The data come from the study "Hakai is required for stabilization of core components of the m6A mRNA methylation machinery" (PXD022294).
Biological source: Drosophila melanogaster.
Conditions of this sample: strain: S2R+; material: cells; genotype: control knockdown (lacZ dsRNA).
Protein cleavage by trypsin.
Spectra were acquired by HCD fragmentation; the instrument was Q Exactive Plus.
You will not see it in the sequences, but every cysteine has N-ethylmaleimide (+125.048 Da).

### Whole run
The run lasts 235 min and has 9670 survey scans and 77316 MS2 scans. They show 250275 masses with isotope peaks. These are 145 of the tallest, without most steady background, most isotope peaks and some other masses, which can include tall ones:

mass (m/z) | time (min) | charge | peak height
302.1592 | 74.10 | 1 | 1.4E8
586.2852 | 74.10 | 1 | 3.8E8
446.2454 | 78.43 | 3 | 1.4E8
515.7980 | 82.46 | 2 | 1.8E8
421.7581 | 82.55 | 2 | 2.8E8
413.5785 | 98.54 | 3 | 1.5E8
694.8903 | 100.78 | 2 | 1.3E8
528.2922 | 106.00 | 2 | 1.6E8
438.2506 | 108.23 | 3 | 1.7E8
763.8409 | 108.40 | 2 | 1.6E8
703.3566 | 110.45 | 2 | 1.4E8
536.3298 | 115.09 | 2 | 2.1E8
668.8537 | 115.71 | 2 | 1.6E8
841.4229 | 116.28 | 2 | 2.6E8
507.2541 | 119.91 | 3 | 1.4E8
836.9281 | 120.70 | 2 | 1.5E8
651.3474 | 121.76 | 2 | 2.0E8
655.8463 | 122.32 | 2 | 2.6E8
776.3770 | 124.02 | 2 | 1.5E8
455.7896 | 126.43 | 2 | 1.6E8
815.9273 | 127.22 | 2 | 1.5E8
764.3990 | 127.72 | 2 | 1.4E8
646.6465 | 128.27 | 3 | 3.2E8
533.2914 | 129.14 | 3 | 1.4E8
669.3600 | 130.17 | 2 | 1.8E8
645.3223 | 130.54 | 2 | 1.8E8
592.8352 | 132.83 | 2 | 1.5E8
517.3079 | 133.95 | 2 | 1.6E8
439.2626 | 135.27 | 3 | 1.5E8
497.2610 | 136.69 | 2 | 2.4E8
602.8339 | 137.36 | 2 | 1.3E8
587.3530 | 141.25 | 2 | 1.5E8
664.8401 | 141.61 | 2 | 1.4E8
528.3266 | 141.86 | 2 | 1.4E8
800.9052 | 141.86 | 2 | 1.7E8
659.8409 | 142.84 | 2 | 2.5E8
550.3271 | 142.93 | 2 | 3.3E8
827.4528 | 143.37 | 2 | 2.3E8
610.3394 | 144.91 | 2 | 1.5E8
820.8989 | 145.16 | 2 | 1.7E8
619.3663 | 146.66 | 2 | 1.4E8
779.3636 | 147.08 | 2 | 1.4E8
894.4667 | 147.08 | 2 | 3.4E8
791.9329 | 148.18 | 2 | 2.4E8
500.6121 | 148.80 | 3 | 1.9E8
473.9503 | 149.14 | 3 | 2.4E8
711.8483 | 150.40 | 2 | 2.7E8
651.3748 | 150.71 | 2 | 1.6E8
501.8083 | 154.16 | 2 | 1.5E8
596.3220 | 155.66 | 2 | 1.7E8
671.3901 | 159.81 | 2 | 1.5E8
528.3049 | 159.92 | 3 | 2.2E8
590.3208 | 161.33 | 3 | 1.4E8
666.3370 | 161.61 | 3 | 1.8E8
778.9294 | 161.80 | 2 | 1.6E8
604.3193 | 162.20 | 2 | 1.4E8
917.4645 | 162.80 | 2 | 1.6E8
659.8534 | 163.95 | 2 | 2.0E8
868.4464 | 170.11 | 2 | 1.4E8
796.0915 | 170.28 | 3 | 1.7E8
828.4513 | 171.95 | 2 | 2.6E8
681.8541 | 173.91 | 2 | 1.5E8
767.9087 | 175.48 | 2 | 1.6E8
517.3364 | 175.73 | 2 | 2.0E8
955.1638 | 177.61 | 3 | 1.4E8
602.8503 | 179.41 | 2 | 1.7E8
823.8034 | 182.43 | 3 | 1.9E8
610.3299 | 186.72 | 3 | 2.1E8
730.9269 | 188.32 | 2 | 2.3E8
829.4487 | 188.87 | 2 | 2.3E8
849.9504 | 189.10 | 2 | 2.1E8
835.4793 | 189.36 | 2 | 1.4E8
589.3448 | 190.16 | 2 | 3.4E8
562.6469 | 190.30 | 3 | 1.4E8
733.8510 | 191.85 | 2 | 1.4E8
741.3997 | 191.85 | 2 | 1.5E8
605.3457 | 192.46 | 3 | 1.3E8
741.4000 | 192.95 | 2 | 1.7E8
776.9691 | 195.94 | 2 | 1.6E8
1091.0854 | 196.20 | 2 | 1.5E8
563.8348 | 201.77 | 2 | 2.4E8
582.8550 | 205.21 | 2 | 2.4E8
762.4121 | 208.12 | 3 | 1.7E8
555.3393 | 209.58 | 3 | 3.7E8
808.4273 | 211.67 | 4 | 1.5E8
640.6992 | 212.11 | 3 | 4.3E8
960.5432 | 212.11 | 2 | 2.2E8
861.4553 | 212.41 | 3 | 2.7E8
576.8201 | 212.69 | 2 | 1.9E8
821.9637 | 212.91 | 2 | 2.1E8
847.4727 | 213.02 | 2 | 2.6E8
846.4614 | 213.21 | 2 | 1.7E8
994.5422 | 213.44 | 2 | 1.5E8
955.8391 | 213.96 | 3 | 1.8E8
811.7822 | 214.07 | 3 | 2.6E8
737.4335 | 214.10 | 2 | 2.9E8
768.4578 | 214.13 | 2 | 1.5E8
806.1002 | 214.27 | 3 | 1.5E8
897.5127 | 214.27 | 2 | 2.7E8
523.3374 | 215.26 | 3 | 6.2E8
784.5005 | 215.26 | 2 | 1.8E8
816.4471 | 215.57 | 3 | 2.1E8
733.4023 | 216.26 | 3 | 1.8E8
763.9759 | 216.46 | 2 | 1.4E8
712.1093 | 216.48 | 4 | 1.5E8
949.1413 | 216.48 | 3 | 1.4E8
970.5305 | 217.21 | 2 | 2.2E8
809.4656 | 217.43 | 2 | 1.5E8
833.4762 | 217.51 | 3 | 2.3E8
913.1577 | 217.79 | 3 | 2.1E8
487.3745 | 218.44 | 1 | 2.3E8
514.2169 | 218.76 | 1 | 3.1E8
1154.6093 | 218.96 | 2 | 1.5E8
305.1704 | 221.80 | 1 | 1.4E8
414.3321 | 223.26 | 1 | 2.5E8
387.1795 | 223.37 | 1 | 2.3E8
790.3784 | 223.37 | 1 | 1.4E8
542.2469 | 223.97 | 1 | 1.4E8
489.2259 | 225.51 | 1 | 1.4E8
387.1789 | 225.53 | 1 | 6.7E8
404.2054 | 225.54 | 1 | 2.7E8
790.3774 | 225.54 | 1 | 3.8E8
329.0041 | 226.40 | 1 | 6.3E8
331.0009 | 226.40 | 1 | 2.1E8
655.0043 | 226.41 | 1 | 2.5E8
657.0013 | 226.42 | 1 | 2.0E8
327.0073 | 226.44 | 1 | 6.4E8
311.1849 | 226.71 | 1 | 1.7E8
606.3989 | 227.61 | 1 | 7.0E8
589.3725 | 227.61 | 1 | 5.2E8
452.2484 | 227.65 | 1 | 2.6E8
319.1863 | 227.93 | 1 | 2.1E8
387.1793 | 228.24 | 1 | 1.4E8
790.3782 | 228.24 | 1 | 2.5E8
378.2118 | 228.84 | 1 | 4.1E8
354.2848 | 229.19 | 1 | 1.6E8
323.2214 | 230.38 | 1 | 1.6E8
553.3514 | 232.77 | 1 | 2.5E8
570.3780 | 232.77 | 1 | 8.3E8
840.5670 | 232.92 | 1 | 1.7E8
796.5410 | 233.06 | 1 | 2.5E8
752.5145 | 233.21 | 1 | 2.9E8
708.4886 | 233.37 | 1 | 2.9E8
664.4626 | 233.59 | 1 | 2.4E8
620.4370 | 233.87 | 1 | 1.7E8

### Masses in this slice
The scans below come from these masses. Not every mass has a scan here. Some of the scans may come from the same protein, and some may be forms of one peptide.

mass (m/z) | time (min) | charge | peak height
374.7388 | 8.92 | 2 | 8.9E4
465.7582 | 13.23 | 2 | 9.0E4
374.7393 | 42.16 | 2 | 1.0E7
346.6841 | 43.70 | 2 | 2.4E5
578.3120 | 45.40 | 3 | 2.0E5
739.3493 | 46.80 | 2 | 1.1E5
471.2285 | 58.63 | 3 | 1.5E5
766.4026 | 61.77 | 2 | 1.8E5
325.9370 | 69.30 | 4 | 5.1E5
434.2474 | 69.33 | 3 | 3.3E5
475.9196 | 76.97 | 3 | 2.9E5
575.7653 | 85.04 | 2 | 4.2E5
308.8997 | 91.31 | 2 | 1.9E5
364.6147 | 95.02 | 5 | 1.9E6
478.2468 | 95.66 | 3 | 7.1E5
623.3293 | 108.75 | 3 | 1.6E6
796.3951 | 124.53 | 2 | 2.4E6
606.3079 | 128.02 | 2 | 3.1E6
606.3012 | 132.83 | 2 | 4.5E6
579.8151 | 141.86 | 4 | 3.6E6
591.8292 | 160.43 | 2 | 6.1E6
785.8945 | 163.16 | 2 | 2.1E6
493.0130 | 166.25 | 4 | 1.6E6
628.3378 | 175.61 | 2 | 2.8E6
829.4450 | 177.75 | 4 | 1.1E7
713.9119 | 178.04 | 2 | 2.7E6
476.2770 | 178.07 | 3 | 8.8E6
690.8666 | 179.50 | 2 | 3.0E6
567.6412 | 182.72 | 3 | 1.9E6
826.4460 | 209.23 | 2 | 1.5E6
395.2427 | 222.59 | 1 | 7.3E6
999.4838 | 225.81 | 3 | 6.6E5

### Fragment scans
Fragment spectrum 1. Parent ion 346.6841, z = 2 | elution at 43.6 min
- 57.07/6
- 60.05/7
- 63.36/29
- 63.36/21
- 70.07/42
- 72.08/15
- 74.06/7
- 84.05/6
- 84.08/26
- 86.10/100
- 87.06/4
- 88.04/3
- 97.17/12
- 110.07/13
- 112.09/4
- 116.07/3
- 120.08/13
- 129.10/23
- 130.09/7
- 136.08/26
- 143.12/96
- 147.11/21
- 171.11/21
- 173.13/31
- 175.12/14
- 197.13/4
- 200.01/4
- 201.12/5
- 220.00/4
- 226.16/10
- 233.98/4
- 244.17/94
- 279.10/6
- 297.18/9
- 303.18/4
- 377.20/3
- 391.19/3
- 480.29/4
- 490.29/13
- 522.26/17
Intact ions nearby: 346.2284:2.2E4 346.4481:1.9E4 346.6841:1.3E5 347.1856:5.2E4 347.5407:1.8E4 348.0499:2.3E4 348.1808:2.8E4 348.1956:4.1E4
Peptide matches: unassigned

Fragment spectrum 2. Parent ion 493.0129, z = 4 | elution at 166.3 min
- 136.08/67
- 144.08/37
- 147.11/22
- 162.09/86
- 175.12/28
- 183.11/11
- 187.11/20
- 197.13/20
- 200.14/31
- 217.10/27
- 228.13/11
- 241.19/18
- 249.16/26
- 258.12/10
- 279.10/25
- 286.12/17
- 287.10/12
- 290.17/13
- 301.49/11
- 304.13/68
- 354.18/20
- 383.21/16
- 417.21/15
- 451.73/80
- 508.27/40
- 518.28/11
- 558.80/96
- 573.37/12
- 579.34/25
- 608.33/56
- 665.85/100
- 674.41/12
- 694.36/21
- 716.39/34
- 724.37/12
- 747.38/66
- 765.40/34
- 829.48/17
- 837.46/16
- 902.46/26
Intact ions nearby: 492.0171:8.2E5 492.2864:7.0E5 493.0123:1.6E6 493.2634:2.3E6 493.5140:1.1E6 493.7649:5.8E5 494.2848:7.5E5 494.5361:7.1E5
Peptide matches: not identified

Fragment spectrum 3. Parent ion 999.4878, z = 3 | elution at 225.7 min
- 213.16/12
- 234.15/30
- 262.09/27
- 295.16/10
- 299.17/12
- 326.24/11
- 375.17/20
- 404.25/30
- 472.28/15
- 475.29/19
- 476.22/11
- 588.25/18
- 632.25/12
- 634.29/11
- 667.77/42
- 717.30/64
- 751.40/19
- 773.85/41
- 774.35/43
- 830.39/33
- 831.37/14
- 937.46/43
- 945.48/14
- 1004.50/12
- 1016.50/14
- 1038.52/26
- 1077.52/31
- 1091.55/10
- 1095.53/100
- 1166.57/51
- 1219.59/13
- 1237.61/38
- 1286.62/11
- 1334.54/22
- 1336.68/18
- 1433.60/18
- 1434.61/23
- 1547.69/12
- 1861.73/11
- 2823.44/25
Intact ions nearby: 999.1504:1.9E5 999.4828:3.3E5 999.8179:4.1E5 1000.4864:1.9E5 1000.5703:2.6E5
Peptide matches: not identified

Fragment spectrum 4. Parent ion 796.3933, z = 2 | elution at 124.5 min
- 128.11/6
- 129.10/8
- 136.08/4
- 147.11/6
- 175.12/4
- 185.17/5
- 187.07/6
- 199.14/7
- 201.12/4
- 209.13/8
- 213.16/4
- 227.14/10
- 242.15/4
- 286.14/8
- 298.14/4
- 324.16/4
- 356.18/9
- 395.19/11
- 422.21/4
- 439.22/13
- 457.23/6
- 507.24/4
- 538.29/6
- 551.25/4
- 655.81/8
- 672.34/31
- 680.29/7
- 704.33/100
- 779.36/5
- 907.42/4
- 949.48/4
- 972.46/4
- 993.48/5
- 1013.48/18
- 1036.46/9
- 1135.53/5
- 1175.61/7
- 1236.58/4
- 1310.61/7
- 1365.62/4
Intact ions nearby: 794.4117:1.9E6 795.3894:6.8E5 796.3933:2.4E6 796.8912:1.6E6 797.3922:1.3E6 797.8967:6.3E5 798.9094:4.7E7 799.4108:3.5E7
Peptide matches: {"IAPPEAPPTGYM[+15.9949]FGK": 0.90}
From: Poly [ADP-ribose] polymerase (Parp, P35875)
Explained peaks:
y13++: 704.33
y13-CH4SO++: 672.34
y9+: 1013.48
int(APPE): 395.19
y12++: 655.81
y1-H2O+: 129.10
y12+: 1310.61
y1+: 147.11
y9-CH4SO+: 949.48
int(PPE): 324.16
int(PEA): 298.14
imm(Y): 136.08
y9++: 507.24

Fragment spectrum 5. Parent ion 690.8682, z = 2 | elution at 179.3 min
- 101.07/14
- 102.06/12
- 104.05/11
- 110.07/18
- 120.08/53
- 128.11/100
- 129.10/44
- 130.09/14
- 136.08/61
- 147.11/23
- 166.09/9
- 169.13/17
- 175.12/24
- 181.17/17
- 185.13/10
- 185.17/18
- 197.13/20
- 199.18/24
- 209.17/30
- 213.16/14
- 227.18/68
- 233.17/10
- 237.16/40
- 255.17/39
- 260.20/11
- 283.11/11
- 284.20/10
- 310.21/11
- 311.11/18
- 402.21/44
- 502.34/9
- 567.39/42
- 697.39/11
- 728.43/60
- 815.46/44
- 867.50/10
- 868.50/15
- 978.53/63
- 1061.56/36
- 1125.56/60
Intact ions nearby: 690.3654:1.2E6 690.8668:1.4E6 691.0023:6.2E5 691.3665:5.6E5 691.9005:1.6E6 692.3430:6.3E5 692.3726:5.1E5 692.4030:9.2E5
Peptide matches: no peptide assigned

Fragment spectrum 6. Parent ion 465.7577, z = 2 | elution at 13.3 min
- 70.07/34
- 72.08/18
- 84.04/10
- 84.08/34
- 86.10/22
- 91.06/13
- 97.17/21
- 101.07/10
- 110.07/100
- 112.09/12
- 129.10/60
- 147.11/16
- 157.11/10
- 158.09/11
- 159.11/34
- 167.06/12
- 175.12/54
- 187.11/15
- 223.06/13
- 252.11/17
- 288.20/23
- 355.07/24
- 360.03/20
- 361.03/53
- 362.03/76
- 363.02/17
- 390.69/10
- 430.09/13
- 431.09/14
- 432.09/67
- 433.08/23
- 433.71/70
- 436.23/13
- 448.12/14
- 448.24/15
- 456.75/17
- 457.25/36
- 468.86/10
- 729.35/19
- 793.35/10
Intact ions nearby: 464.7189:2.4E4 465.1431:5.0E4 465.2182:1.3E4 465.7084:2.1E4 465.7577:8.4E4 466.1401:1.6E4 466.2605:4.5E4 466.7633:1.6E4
Peptide matches: no peptide assigned

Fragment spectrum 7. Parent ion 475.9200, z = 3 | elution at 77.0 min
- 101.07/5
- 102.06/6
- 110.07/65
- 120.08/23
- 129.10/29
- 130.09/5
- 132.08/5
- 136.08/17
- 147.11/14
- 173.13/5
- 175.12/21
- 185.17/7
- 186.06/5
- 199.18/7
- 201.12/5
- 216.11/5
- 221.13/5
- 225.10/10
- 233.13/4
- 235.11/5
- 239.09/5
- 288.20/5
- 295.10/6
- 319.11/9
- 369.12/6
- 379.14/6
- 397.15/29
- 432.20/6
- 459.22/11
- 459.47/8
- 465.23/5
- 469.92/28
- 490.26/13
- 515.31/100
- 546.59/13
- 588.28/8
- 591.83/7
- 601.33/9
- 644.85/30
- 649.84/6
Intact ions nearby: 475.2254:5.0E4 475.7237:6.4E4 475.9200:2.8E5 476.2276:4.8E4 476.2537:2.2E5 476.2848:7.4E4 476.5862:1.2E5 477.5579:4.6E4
Peptide matches: {"HSGDIRIETLER": 0.90}
From: Uncharacterized protein, isoform A (EP2317, Q9VK42)
Explained peaks:
y8++: 515.31
imm(H): 110.07
y11++: 644.85
b4+: 397.15
precursor-H2O+++: 469.92
y1+: 175.12
b2+: 225.10
y10++: 601.33
b4-H2O+: 379.14
imm(E): 102.06

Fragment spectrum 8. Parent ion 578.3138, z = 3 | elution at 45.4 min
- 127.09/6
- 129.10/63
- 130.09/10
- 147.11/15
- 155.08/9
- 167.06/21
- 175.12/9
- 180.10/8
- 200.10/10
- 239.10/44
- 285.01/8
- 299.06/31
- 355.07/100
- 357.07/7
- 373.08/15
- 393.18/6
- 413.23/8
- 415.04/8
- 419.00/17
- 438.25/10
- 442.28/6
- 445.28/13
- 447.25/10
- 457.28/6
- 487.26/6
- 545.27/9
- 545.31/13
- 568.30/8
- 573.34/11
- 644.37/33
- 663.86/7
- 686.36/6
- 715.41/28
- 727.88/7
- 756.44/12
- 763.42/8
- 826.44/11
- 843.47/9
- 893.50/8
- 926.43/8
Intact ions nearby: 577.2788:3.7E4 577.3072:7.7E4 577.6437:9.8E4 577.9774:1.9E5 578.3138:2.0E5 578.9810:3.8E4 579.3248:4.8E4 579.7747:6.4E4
Peptide matches: unidentified

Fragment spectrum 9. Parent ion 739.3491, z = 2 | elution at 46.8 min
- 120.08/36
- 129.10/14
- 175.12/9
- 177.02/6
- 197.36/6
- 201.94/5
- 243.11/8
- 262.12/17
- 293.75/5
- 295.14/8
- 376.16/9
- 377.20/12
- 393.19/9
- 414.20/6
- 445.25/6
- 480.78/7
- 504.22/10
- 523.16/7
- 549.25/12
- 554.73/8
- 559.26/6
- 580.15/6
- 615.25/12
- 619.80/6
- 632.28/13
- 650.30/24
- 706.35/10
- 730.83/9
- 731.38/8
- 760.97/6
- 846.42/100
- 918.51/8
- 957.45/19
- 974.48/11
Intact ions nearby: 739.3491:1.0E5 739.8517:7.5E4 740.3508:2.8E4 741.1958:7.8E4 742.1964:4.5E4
Peptide matches: {"FNNQQPVTGDTEK": 0.99}
From: Poly [ADP-ribose] polymerase (Parp, P35875)
Explained peaks:
y8+: 846.42
imm(F): 120.08
y6+: 650.30
y9-NH3+: 957.45
b2+: 262.12
y1-H2O+: 129.10
b5+: 632.28
y3+: 377.20
y5+: 549.25
b5-NH3+: 615.25
y9+: 974.48
b4+: 504.22
b3+: 376.16
int(NQ): 243.11

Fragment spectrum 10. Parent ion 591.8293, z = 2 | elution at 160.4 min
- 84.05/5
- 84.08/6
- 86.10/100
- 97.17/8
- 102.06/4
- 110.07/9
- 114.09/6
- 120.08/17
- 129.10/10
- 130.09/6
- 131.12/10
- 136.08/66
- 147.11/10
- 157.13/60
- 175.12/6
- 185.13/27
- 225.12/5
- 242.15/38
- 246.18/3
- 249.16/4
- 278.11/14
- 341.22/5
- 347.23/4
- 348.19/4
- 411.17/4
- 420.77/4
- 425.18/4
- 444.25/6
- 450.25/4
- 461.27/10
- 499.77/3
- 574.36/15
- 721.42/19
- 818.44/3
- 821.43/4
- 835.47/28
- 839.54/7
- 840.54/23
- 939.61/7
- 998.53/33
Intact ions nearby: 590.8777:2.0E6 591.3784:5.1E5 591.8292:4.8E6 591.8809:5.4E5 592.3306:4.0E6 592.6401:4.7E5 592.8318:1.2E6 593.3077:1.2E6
Peptide matches: {"ALYNFLNTVK": 0.99}
From: Poly [ADP-ribose] polymerase (Parp, P35875)
Explained peaks:
imm(L/I): 86.10
imm(Y): 136.08
a2+: 157.13
y8+: 998.53
y7+: 835.47
b2+: 185.13
y6+: 721.42
imm(F): 120.08
y5+: 574.36
int(YN): 278.11
y4+: 461.27
y1-H2O+: 129.10
y1+: 147.11
y1-NH3+: 130.09
y4-NH3+: 444.25
imm(K-NH3): 84.08
y3+: 347.23
int(YNF): 425.18
b3+: 348.19
y8++: 499.77
y2+: 246.18
y7-NH3+: 818.44

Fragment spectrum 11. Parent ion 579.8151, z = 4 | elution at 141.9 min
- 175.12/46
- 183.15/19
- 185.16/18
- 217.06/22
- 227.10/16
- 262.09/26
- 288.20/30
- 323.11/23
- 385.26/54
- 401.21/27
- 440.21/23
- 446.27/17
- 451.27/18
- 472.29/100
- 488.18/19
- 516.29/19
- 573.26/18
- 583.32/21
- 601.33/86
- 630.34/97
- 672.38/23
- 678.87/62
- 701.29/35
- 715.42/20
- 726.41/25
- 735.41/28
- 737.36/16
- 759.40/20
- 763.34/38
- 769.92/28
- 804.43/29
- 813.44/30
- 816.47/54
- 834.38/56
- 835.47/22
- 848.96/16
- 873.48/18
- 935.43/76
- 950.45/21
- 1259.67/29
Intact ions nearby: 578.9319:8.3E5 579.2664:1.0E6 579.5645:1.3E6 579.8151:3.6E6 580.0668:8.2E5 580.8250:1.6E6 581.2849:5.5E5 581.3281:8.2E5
Peptide matches: no confident match

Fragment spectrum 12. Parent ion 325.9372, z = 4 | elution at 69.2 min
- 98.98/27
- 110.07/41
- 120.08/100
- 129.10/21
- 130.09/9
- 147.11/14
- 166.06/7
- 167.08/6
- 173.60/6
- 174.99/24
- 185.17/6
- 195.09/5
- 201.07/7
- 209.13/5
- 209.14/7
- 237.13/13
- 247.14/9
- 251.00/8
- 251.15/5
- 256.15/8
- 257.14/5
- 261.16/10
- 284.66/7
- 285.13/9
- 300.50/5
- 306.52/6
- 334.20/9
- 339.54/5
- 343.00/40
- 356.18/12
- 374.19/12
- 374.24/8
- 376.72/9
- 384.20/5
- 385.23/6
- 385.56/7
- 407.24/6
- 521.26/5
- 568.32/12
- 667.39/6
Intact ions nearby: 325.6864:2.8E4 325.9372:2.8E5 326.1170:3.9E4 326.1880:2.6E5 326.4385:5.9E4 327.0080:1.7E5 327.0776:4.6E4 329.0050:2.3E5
Peptide matches: {"FHVHIVGHLNK": 0.99}
From: Uncharacterized protein, isoform A (EP2317, Q9VK42)
Explained peaks:
imm(F): 120.08
imm(H): 110.07
y1-H2O+: 129.10
y1+: 147.11
int(HV): 237.13
y5+: 568.32
int(HVH): 374.19
y2+: 261.16
b2+: 285.13
y6++: 334.20
y1-NH3+: 130.09
y3+: 374.24
y4++: 256.15
int(HV-CO): 209.14
y10+++ isotope: 385.56
y5++: 284.66
y8+++: 306.52
y6+: 667.39
y10+++: 385.23
int(HIVG): 407.24
int(GH): 195.09
int(HI): 251.15
a2+: 257.14
y9+++: 339.54
b3+: 384.20
b4+: 521.26

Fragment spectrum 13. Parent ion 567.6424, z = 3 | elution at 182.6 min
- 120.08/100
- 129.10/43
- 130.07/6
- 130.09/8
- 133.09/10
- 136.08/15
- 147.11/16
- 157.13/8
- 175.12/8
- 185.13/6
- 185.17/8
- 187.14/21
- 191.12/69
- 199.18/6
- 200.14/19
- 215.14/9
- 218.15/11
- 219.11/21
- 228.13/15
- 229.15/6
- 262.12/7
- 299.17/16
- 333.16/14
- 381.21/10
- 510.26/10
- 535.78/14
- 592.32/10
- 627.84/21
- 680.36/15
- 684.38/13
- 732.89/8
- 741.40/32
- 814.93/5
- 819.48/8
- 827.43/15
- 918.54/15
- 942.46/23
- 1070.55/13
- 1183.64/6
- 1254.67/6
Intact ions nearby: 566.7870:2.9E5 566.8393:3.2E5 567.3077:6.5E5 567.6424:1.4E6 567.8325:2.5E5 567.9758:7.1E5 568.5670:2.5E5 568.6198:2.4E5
Peptide matches: {"AFNLALKDFGIEYAK isolated at M+1": 0.99}
From: Poly [ADP-ribose] polymerase (Parp, P35875)
Explained peaks:
imm(F): 120.08
a2+: 191.12
y1-H2O+: 129.10
y13++: 741.40
y8+: 942.46
y11++: 627.84
b2+: 219.11
y2-H2O+: 200.14
int(NLA): 299.17
y1+: 147.11
imm(Y): 136.08
int(NL): 228.13
y6+: 680.36
y7+: 827.43
b3+: 333.16
y9++: 535.78
y12++: 684.38
y9+: 1070.55
y2+: 218.15
y3+: 381.21
y4+: 510.26
y10++: 592.32
int(LA-CO): 157.13
y1-NH3+: 130.09
int(FN): 262.12
y11+: 1254.67
y10+: 1183.64
int(LA): 185.13
y14++: 814.93

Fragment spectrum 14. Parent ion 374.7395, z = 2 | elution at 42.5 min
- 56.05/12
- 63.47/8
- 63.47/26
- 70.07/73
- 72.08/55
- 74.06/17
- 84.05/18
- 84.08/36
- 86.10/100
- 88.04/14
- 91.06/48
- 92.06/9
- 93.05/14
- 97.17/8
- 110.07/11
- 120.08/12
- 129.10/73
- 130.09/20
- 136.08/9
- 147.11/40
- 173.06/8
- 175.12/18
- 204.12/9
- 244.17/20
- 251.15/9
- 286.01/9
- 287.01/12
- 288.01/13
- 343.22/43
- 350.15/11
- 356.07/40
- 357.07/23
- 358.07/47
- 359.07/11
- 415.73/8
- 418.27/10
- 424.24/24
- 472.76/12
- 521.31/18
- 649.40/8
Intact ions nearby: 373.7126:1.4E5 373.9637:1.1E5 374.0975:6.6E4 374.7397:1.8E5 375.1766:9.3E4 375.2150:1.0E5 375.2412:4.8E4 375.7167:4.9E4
Peptide matches: unknown

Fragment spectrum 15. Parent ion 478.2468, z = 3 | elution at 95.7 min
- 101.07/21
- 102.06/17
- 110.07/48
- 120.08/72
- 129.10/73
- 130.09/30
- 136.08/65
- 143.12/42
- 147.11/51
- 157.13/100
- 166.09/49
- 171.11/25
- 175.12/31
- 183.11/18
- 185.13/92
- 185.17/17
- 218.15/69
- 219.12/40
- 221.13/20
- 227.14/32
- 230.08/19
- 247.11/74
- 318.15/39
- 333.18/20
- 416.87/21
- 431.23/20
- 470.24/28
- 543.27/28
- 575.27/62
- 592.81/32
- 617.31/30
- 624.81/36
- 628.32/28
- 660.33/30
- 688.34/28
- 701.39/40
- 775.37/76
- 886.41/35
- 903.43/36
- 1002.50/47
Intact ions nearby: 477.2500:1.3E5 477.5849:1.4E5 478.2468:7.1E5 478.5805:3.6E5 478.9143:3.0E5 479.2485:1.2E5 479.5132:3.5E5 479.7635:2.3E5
Peptide matches: {"IAVM[+15.9949]VQSAFHDAK": 0.99}
From: Poly [ADP-ribose] polymerase (Parp, P35875)
Explained peaks:
a2+: 157.13
b2+: 185.13
y7+: 775.37
int(VM[+15.9949]): 247.11
y1-H2O+: 129.10
imm(F): 120.08
y2+: 218.15
y10++: 575.27
y1+: 147.11
imm(H): 110.07
y9+: 1002.50
int(AV-CO): 143.12
int(VM[+15.9949]-CO): 219.12
int(AVM[+15.9949]): 318.15
y11++: 624.81
y8+: 903.43
y8-NH3+: 886.41
y11-CH4SO++: 592.81
y1-NH3+: 130.09
y5+: 617.31
y12++: 660.33
y6+: 688.34
y12-CH4SO++: 628.32
y4+: 470.24
y10-CH4SO++: 543.27
int(AV): 171.11
y11+++: 416.87
imm(Q): 101.07
y3+: 333.18
b4+: 431.23

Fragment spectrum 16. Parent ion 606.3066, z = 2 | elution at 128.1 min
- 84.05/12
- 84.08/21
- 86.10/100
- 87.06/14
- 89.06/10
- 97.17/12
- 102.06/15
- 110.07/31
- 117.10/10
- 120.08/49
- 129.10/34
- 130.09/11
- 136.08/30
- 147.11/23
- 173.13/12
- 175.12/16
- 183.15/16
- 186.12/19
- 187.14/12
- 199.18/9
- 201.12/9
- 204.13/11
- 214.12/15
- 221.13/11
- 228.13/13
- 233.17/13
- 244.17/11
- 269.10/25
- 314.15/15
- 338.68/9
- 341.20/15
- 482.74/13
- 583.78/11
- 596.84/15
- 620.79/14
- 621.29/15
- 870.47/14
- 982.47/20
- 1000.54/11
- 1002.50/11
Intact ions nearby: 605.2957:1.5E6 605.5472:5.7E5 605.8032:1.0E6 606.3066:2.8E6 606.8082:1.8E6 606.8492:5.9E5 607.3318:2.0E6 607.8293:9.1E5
Peptide matches: {"CLSESIIHGK": 0.90}
From: Uncharacterized protein, isoform A (EP2317, Q9VK42)
Explained peaks:
imm(L/I): 86.10
y1-H2O+: 129.10
imm(H): 110.07
y1+: 147.11
imm(K-NH3): 84.08
y2-H2O+: 186.12
y3+: 341.20
a2+: 314.15
imm(E): 102.06
y8+: 870.47
imm(E-H2O): 84.05
y2+: 204.13
y1-NH3+: 130.09

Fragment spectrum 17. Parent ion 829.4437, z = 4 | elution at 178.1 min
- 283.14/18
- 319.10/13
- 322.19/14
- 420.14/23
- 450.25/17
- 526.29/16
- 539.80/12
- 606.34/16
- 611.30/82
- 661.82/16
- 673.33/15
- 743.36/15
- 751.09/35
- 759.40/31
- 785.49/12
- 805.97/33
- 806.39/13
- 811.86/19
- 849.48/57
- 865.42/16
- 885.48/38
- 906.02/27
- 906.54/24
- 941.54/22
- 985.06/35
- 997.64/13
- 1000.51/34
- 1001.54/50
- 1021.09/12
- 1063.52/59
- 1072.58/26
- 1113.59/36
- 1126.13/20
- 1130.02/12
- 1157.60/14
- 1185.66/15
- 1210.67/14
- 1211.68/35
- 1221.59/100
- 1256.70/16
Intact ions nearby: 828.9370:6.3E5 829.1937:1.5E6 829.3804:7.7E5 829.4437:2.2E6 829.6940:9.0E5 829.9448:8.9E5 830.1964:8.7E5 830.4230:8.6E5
Peptide matches: {"AIQEAQHSPTPNASALSGLALALAGGKPQANTTK isolated at M+1": 0.90}
From: Uncharacterized protein, isoform A (EP2317, Q9VK42)
Explained peaks:
b10+: 1063.52
y18++: 849.48
y10+: 1001.54
y21++: 985.06
y24+++: 751.09
y17++: 805.97
y7+: 759.40
y19++: 906.02
y11+: 1072.58
y20++: 941.54
y24++: 1126.13
int(PNA): 283.14
b8+: 865.42
y13+: 1256.70
b15-H2O++: 743.36
b13++: 673.33
y12+: 1185.66

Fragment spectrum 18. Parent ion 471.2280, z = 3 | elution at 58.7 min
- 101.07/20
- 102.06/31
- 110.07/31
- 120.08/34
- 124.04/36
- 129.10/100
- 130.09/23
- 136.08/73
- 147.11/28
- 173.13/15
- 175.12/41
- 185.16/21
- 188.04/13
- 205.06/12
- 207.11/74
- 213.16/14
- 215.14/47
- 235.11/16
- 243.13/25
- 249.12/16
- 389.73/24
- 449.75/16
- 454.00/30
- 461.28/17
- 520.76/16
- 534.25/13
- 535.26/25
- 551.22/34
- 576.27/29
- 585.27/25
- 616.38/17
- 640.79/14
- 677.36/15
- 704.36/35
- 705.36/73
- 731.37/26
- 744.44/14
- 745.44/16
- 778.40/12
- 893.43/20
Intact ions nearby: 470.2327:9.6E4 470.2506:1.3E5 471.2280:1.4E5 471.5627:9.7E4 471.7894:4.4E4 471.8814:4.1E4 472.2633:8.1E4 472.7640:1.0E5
Peptide matches: {"LEEFDTSESAKR": 0.99}
From: Poly [ADP-ribose] polymerase (Parp, P35875)
Explained peaks:
a2+: 215.14
y1+: 175.12
imm(F): 120.08
imm(E): 102.06
y10-H2O++: 576.27
y10++: 585.27
b2+: 243.13
y8+: 893.43
y4+: 461.28
y9++: 520.76
y6+: 677.36
y11-H2O++: 640.79
y7+: 778.40

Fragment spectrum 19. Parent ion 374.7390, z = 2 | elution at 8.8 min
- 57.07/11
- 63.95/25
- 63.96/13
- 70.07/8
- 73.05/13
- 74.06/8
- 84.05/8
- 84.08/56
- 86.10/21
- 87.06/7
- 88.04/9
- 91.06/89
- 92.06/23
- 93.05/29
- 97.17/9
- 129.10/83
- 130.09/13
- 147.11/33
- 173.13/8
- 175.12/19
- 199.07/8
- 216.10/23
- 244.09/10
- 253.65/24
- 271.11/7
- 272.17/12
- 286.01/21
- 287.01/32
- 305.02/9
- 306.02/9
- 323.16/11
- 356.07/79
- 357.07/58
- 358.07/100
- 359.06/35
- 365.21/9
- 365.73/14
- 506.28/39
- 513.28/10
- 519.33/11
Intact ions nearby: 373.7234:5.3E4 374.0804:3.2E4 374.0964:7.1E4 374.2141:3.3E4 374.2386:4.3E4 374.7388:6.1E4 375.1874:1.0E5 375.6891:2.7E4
Peptide matches: none found

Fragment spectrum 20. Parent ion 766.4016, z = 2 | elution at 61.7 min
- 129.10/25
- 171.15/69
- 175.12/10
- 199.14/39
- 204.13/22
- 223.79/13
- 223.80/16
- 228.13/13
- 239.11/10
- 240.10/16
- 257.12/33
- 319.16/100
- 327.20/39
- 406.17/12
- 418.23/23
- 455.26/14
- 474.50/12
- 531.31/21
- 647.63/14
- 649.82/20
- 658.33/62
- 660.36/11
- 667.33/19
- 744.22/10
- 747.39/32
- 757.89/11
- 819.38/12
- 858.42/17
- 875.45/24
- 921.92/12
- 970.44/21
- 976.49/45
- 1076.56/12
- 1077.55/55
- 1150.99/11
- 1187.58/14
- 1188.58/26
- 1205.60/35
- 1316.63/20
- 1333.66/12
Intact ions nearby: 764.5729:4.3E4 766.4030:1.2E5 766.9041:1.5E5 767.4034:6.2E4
Peptide matches: no reliable match

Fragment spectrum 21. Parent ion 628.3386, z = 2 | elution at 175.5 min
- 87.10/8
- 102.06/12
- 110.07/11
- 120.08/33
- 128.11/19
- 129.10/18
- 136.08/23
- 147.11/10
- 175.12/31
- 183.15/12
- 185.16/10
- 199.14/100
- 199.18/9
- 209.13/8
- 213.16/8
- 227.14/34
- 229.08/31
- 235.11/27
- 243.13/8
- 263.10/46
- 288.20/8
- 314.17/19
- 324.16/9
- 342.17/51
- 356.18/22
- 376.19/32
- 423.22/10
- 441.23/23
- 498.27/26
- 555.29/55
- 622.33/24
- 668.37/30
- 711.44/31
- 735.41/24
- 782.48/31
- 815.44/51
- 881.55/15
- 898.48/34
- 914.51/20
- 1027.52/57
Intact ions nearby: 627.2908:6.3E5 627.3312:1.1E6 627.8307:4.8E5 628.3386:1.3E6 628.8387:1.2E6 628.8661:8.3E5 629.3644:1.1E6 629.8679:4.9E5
Peptide matches: not identified

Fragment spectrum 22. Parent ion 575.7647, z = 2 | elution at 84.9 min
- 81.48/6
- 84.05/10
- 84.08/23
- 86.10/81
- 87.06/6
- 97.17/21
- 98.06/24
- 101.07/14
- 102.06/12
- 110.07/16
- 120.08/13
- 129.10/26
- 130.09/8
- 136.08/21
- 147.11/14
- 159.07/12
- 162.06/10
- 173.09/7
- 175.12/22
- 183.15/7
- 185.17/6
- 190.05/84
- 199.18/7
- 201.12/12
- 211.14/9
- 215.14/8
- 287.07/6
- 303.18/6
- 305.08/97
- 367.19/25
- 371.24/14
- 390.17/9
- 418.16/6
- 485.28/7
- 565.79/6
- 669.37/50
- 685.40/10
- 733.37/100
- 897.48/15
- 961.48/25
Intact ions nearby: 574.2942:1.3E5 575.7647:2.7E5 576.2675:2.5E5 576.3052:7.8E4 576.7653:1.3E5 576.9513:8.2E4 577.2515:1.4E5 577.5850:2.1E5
Peptide matches: {"[+42.0106]-M[+15.9949]DLPSM[+15.9949]VQR": 0.99}
From: Uncharacterized protein, isoform A (EP2317, Q9VK42)
Explained peaks:
y6+: 733.37
b2+: 305.08
b1+: 190.05
imm(L/I): 86.10
y6-CH4SO+: 669.37
y6++: 367.19
y8+: 961.48
y1+: 175.12
y8-CH4SO+: 897.48
imm(Q): 101.07
a1+: 162.06
imm(Q-NH3): 84.05
a3+: 390.17
int(LP): 211.14
y4-CH4SO+: 485.28
int(LP-CO): 183.15
b3+: 418.16
b2-H2O+: 287.07
y2+: 303.18

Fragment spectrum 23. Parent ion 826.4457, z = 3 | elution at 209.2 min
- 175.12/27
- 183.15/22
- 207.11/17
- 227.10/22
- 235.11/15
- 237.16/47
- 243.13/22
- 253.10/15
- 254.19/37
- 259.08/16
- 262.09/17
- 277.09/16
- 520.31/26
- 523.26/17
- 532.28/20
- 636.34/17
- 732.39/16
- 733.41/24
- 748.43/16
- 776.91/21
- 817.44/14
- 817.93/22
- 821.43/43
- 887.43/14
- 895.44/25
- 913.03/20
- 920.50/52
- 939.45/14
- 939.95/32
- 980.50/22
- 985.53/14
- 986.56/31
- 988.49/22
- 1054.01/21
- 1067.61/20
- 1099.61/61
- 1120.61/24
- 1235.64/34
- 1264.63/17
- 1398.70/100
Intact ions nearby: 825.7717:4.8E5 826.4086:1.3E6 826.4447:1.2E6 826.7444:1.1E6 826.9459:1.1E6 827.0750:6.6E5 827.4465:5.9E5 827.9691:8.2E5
Peptide matches: {"KLLSDAGSNVLIYLTGHGGDGFLK isolated at M+2": 0.55}
From: Putative GPI-anchor transamidase (PIG-K, Q8T4E1), if the peptide is right
Explained peaks:
b18++: 920.50
y10+: 988.49
y12+: 1264.63
y9+: 887.43
b10+: 985.53

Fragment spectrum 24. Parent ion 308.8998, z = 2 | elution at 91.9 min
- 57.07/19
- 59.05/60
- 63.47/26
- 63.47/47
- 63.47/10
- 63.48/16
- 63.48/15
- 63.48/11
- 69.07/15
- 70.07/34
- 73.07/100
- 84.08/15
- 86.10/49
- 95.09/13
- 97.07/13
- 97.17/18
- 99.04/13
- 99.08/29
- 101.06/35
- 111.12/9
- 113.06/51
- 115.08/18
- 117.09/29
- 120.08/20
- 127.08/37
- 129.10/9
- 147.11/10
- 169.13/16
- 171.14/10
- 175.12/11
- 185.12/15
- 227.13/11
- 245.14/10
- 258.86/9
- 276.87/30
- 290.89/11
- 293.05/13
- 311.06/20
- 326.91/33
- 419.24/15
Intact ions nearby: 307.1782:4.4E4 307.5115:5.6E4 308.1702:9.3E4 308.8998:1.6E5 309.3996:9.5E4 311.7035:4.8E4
Peptide matches: not identified

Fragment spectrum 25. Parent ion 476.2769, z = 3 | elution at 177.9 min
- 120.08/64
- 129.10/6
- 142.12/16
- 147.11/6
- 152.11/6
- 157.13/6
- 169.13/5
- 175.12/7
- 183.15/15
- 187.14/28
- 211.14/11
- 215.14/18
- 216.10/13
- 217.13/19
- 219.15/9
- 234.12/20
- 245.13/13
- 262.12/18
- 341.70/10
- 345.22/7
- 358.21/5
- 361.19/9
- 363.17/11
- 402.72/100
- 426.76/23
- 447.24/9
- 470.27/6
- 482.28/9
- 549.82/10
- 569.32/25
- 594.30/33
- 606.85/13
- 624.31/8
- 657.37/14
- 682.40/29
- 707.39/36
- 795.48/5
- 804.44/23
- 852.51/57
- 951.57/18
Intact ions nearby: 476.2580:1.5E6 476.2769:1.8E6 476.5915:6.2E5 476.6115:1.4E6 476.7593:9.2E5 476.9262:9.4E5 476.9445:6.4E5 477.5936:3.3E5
Peptide matches: {"LTNFVGILSHGLR": 0.99}
From: Poly [ADP-ribose] polymerase (Parp, P35875)
Explained peaks:
imm(F): 120.08
y8+: 852.51
y6+: 682.40
a2+: 187.14
y5+: 569.32
y8++: 426.76
int(NF-CO): 234.12
y9+: 951.57
int(NF): 262.12
b2+: 215.14
y12++: 657.37
int(TN): 216.10
y11++: 606.85
int(TNF): 363.17
y10++: 549.82
y6++: 341.70
y4+: 482.28
int(NFV): 361.19
y1+: 175.12
y3+: 345.22
precursor-H2O+++: 470.27
y7+: 795.48
Apparently also in the isolation window: FPLFGGWK [z=2] - y1+ 147.11, b2+ 245.13, b3+ 358.21, y4+ 447.24, y5+ 594.30, y6+ 707.39, y7+ 804.44

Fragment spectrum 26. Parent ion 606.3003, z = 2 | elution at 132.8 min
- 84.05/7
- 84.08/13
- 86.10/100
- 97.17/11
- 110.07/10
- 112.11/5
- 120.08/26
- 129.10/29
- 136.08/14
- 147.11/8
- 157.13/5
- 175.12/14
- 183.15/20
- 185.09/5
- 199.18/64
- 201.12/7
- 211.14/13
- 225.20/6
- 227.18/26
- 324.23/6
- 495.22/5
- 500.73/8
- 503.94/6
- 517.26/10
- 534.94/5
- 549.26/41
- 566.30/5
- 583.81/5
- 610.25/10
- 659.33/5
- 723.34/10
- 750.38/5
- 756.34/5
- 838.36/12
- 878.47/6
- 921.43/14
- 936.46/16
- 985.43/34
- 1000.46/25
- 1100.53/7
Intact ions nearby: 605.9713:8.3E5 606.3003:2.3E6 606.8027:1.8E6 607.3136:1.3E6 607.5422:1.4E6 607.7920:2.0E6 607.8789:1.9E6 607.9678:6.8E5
Peptide matches: {"LIFDIDSM[+15.9949]NK": 0.99}
From: Poly [ADP-ribose] polymerase (Parp, P35875)
Explained peaks:
imm(L/I): 86.10
a2+: 199.18
y8+: 985.43
y1-H2O+: 129.10
imm(F): 120.08
b2+: 227.18
y8-CH4SO+: 921.43
imm(K-NH3): 84.08
y7+: 838.36
y5+: 610.25
y6+: 723.34
y1+: 147.11
y4+: 495.22

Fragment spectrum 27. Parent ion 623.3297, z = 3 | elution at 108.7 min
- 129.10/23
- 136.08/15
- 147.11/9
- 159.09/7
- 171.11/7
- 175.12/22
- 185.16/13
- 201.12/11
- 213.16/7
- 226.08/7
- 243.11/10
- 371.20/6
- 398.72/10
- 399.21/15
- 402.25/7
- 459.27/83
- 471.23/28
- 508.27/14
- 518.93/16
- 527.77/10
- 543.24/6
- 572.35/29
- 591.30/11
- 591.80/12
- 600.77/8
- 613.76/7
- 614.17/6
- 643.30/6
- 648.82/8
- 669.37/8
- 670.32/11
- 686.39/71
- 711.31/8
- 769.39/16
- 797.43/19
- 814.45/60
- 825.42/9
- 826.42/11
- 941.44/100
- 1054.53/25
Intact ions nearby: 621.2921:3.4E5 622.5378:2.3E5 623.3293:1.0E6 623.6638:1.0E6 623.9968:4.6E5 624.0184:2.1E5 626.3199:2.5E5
Peptide matches: {"NQRPSSVGDIQNIGNLR": 0.99}
From: Poly [ADP-ribose] polymerase (Parp, P35875)
Explained peaks:
b9+: 941.44
y4+: 459.27
y6+: 686.39
y7+: 814.45
y5+: 572.35
b9++: 471.23
b10+: 1054.53
y1+: 175.12
y7-NH3+: 797.43
b7+: 769.39
b3+: 399.21
b11++: 591.80
b8+: 826.42
b6+: 670.32
b2+: 243.11
b10++: 527.77
b12++: 648.82
y6-NH3+: 669.37
y3+: 402.25
b2-NH3+: 226.08
int(IG): 171.11
int(PSSVGD): 543.24

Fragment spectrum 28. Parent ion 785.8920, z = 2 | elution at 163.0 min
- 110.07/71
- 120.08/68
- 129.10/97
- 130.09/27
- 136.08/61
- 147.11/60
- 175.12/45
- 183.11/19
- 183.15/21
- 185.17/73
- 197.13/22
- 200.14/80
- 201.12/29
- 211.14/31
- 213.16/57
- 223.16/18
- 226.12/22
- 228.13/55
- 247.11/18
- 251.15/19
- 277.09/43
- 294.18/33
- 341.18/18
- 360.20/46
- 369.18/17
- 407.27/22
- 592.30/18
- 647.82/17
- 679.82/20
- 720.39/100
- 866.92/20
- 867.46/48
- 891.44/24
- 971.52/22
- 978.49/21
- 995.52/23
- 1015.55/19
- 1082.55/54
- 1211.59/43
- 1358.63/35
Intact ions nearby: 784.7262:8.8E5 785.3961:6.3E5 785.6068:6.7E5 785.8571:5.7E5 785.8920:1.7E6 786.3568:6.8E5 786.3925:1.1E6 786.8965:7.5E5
Peptide matches: {"IVM[+15.9949]ESQFPSELFK": 0.99}
From: Putative GPI-anchor transamidase (PIG-K, Q8T4E1)
Explained peaks:
y6+: 720.39
y1-H2O+: 129.10
a2+: 185.17
imm(F): 120.08
y1+: 147.11
b2+: 213.16
y9+: 1082.55
y7+: 867.46
b3+: 360.20
int(M[+15.9949]E): 277.09
y10+: 1211.59
y11+: 1358.63
y2+: 294.18
y1-NH3+: 130.09
y8+: 995.52
y3+: 407.27
y8-NH3+: 978.49
y11++: 679.82
int(VM[+15.9949]): 247.11
y11-CH4SO++: 647.82

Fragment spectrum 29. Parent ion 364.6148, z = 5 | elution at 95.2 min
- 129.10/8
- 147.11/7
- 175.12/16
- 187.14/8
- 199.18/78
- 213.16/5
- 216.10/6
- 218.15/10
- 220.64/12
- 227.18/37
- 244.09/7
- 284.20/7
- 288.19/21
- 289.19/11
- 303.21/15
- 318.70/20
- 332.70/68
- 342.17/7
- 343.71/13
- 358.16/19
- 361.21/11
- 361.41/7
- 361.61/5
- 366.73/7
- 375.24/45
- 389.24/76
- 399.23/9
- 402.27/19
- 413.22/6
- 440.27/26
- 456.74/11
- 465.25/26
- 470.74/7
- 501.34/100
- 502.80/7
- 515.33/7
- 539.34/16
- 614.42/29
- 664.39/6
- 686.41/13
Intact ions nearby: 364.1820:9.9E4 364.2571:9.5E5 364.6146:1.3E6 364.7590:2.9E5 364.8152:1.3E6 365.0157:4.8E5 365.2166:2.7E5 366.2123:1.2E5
Peptide matches: none found

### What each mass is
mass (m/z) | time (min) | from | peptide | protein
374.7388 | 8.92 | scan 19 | unassigned | -
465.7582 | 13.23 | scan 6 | unassigned | -
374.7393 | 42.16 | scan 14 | unassigned | -
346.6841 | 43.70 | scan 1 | unassigned | -
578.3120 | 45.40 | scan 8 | unassigned | -
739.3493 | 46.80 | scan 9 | FNNQQPVTGDTEK | Parp
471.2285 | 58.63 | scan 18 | LEEFDTSESAKR | Parp
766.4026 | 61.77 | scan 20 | unassigned | -
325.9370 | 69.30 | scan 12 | FHVHIVGHLNK | Uncharacterized protein, isoform A (Q9VK42)
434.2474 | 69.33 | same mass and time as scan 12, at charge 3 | FHVHIVGHLNK | Uncharacterized protein, isoform A (Q9VK42)
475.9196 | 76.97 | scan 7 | HSGDIRIETLER | Uncharacterized protein, isoform A (Q9VK42)
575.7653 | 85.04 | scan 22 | [+42.0106]-M[+15.9949]DLPSM[+15.9949]VQR | Uncharacterized protein, isoform A (Q9VK42)
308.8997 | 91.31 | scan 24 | unassigned | -
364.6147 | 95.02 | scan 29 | unassigned | -
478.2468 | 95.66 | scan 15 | IAVM[+15.9949]VQSAFHDAK | Parp
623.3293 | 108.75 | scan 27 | NQRPSSVGDIQNIGNLR | Parp
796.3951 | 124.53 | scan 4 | IAPPEAPPTGYM[+15.9949]FGK | Parp
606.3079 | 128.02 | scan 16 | CLSESIIHGK | Uncharacterized protein, isoform A (Q9VK42)
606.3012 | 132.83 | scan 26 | LIFDIDSM[+15.9949]NK | Parp
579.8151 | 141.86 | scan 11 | unassigned | -
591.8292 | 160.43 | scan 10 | ALYNFLNTVK | Parp
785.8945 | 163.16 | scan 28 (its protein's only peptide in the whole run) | IVM[+15.9949]ESQFPSELFK | PIG-K (rests on one peptide)
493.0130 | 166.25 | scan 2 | unassigned | -
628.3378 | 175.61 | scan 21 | unassigned | -
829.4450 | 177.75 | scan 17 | AIQEAQHSPTPNASALSGLALALAGGKPQANTTK isolated at M+1 | Uncharacterized protein, isoform A (Q9VK42)
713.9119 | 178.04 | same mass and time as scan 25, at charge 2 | LTNFVGILSHGLR | Parp
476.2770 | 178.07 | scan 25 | LTNFVGILSHGLR | Parp
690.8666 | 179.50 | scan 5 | unassigned | -
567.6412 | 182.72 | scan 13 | AFNLALKDFGIEYAK isolated at M+1 | Parp
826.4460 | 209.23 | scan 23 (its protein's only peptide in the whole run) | KLLSDAGSNVLIYLTGHGGDGFLK isolated at M+2 (uncertain) | PIG-K, if the peptide is right (rests on one peptide)
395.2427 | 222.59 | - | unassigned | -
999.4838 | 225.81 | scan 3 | unassigned | -

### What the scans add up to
- Scans 4, 9, 10, 13, 15, 18, 25, 26 and 27: 9 peptides of Poly [ADP-ribose] polymerase (Parp, P35875). These scans cover residues 33-45, 58-74, 103-117, 256-268, 332-341, 584-595, 657-666 and 848-875 of its 994 residues.
- Scans 7, 12, 16, 17 and 22: 5 peptides of Uncharacterized protein, isoform A (EP2317, Q9VK42). These scans cover residues 1-9, 621-630, 829-839, 1124-1157 and 1454-1465 of its 2171 residues.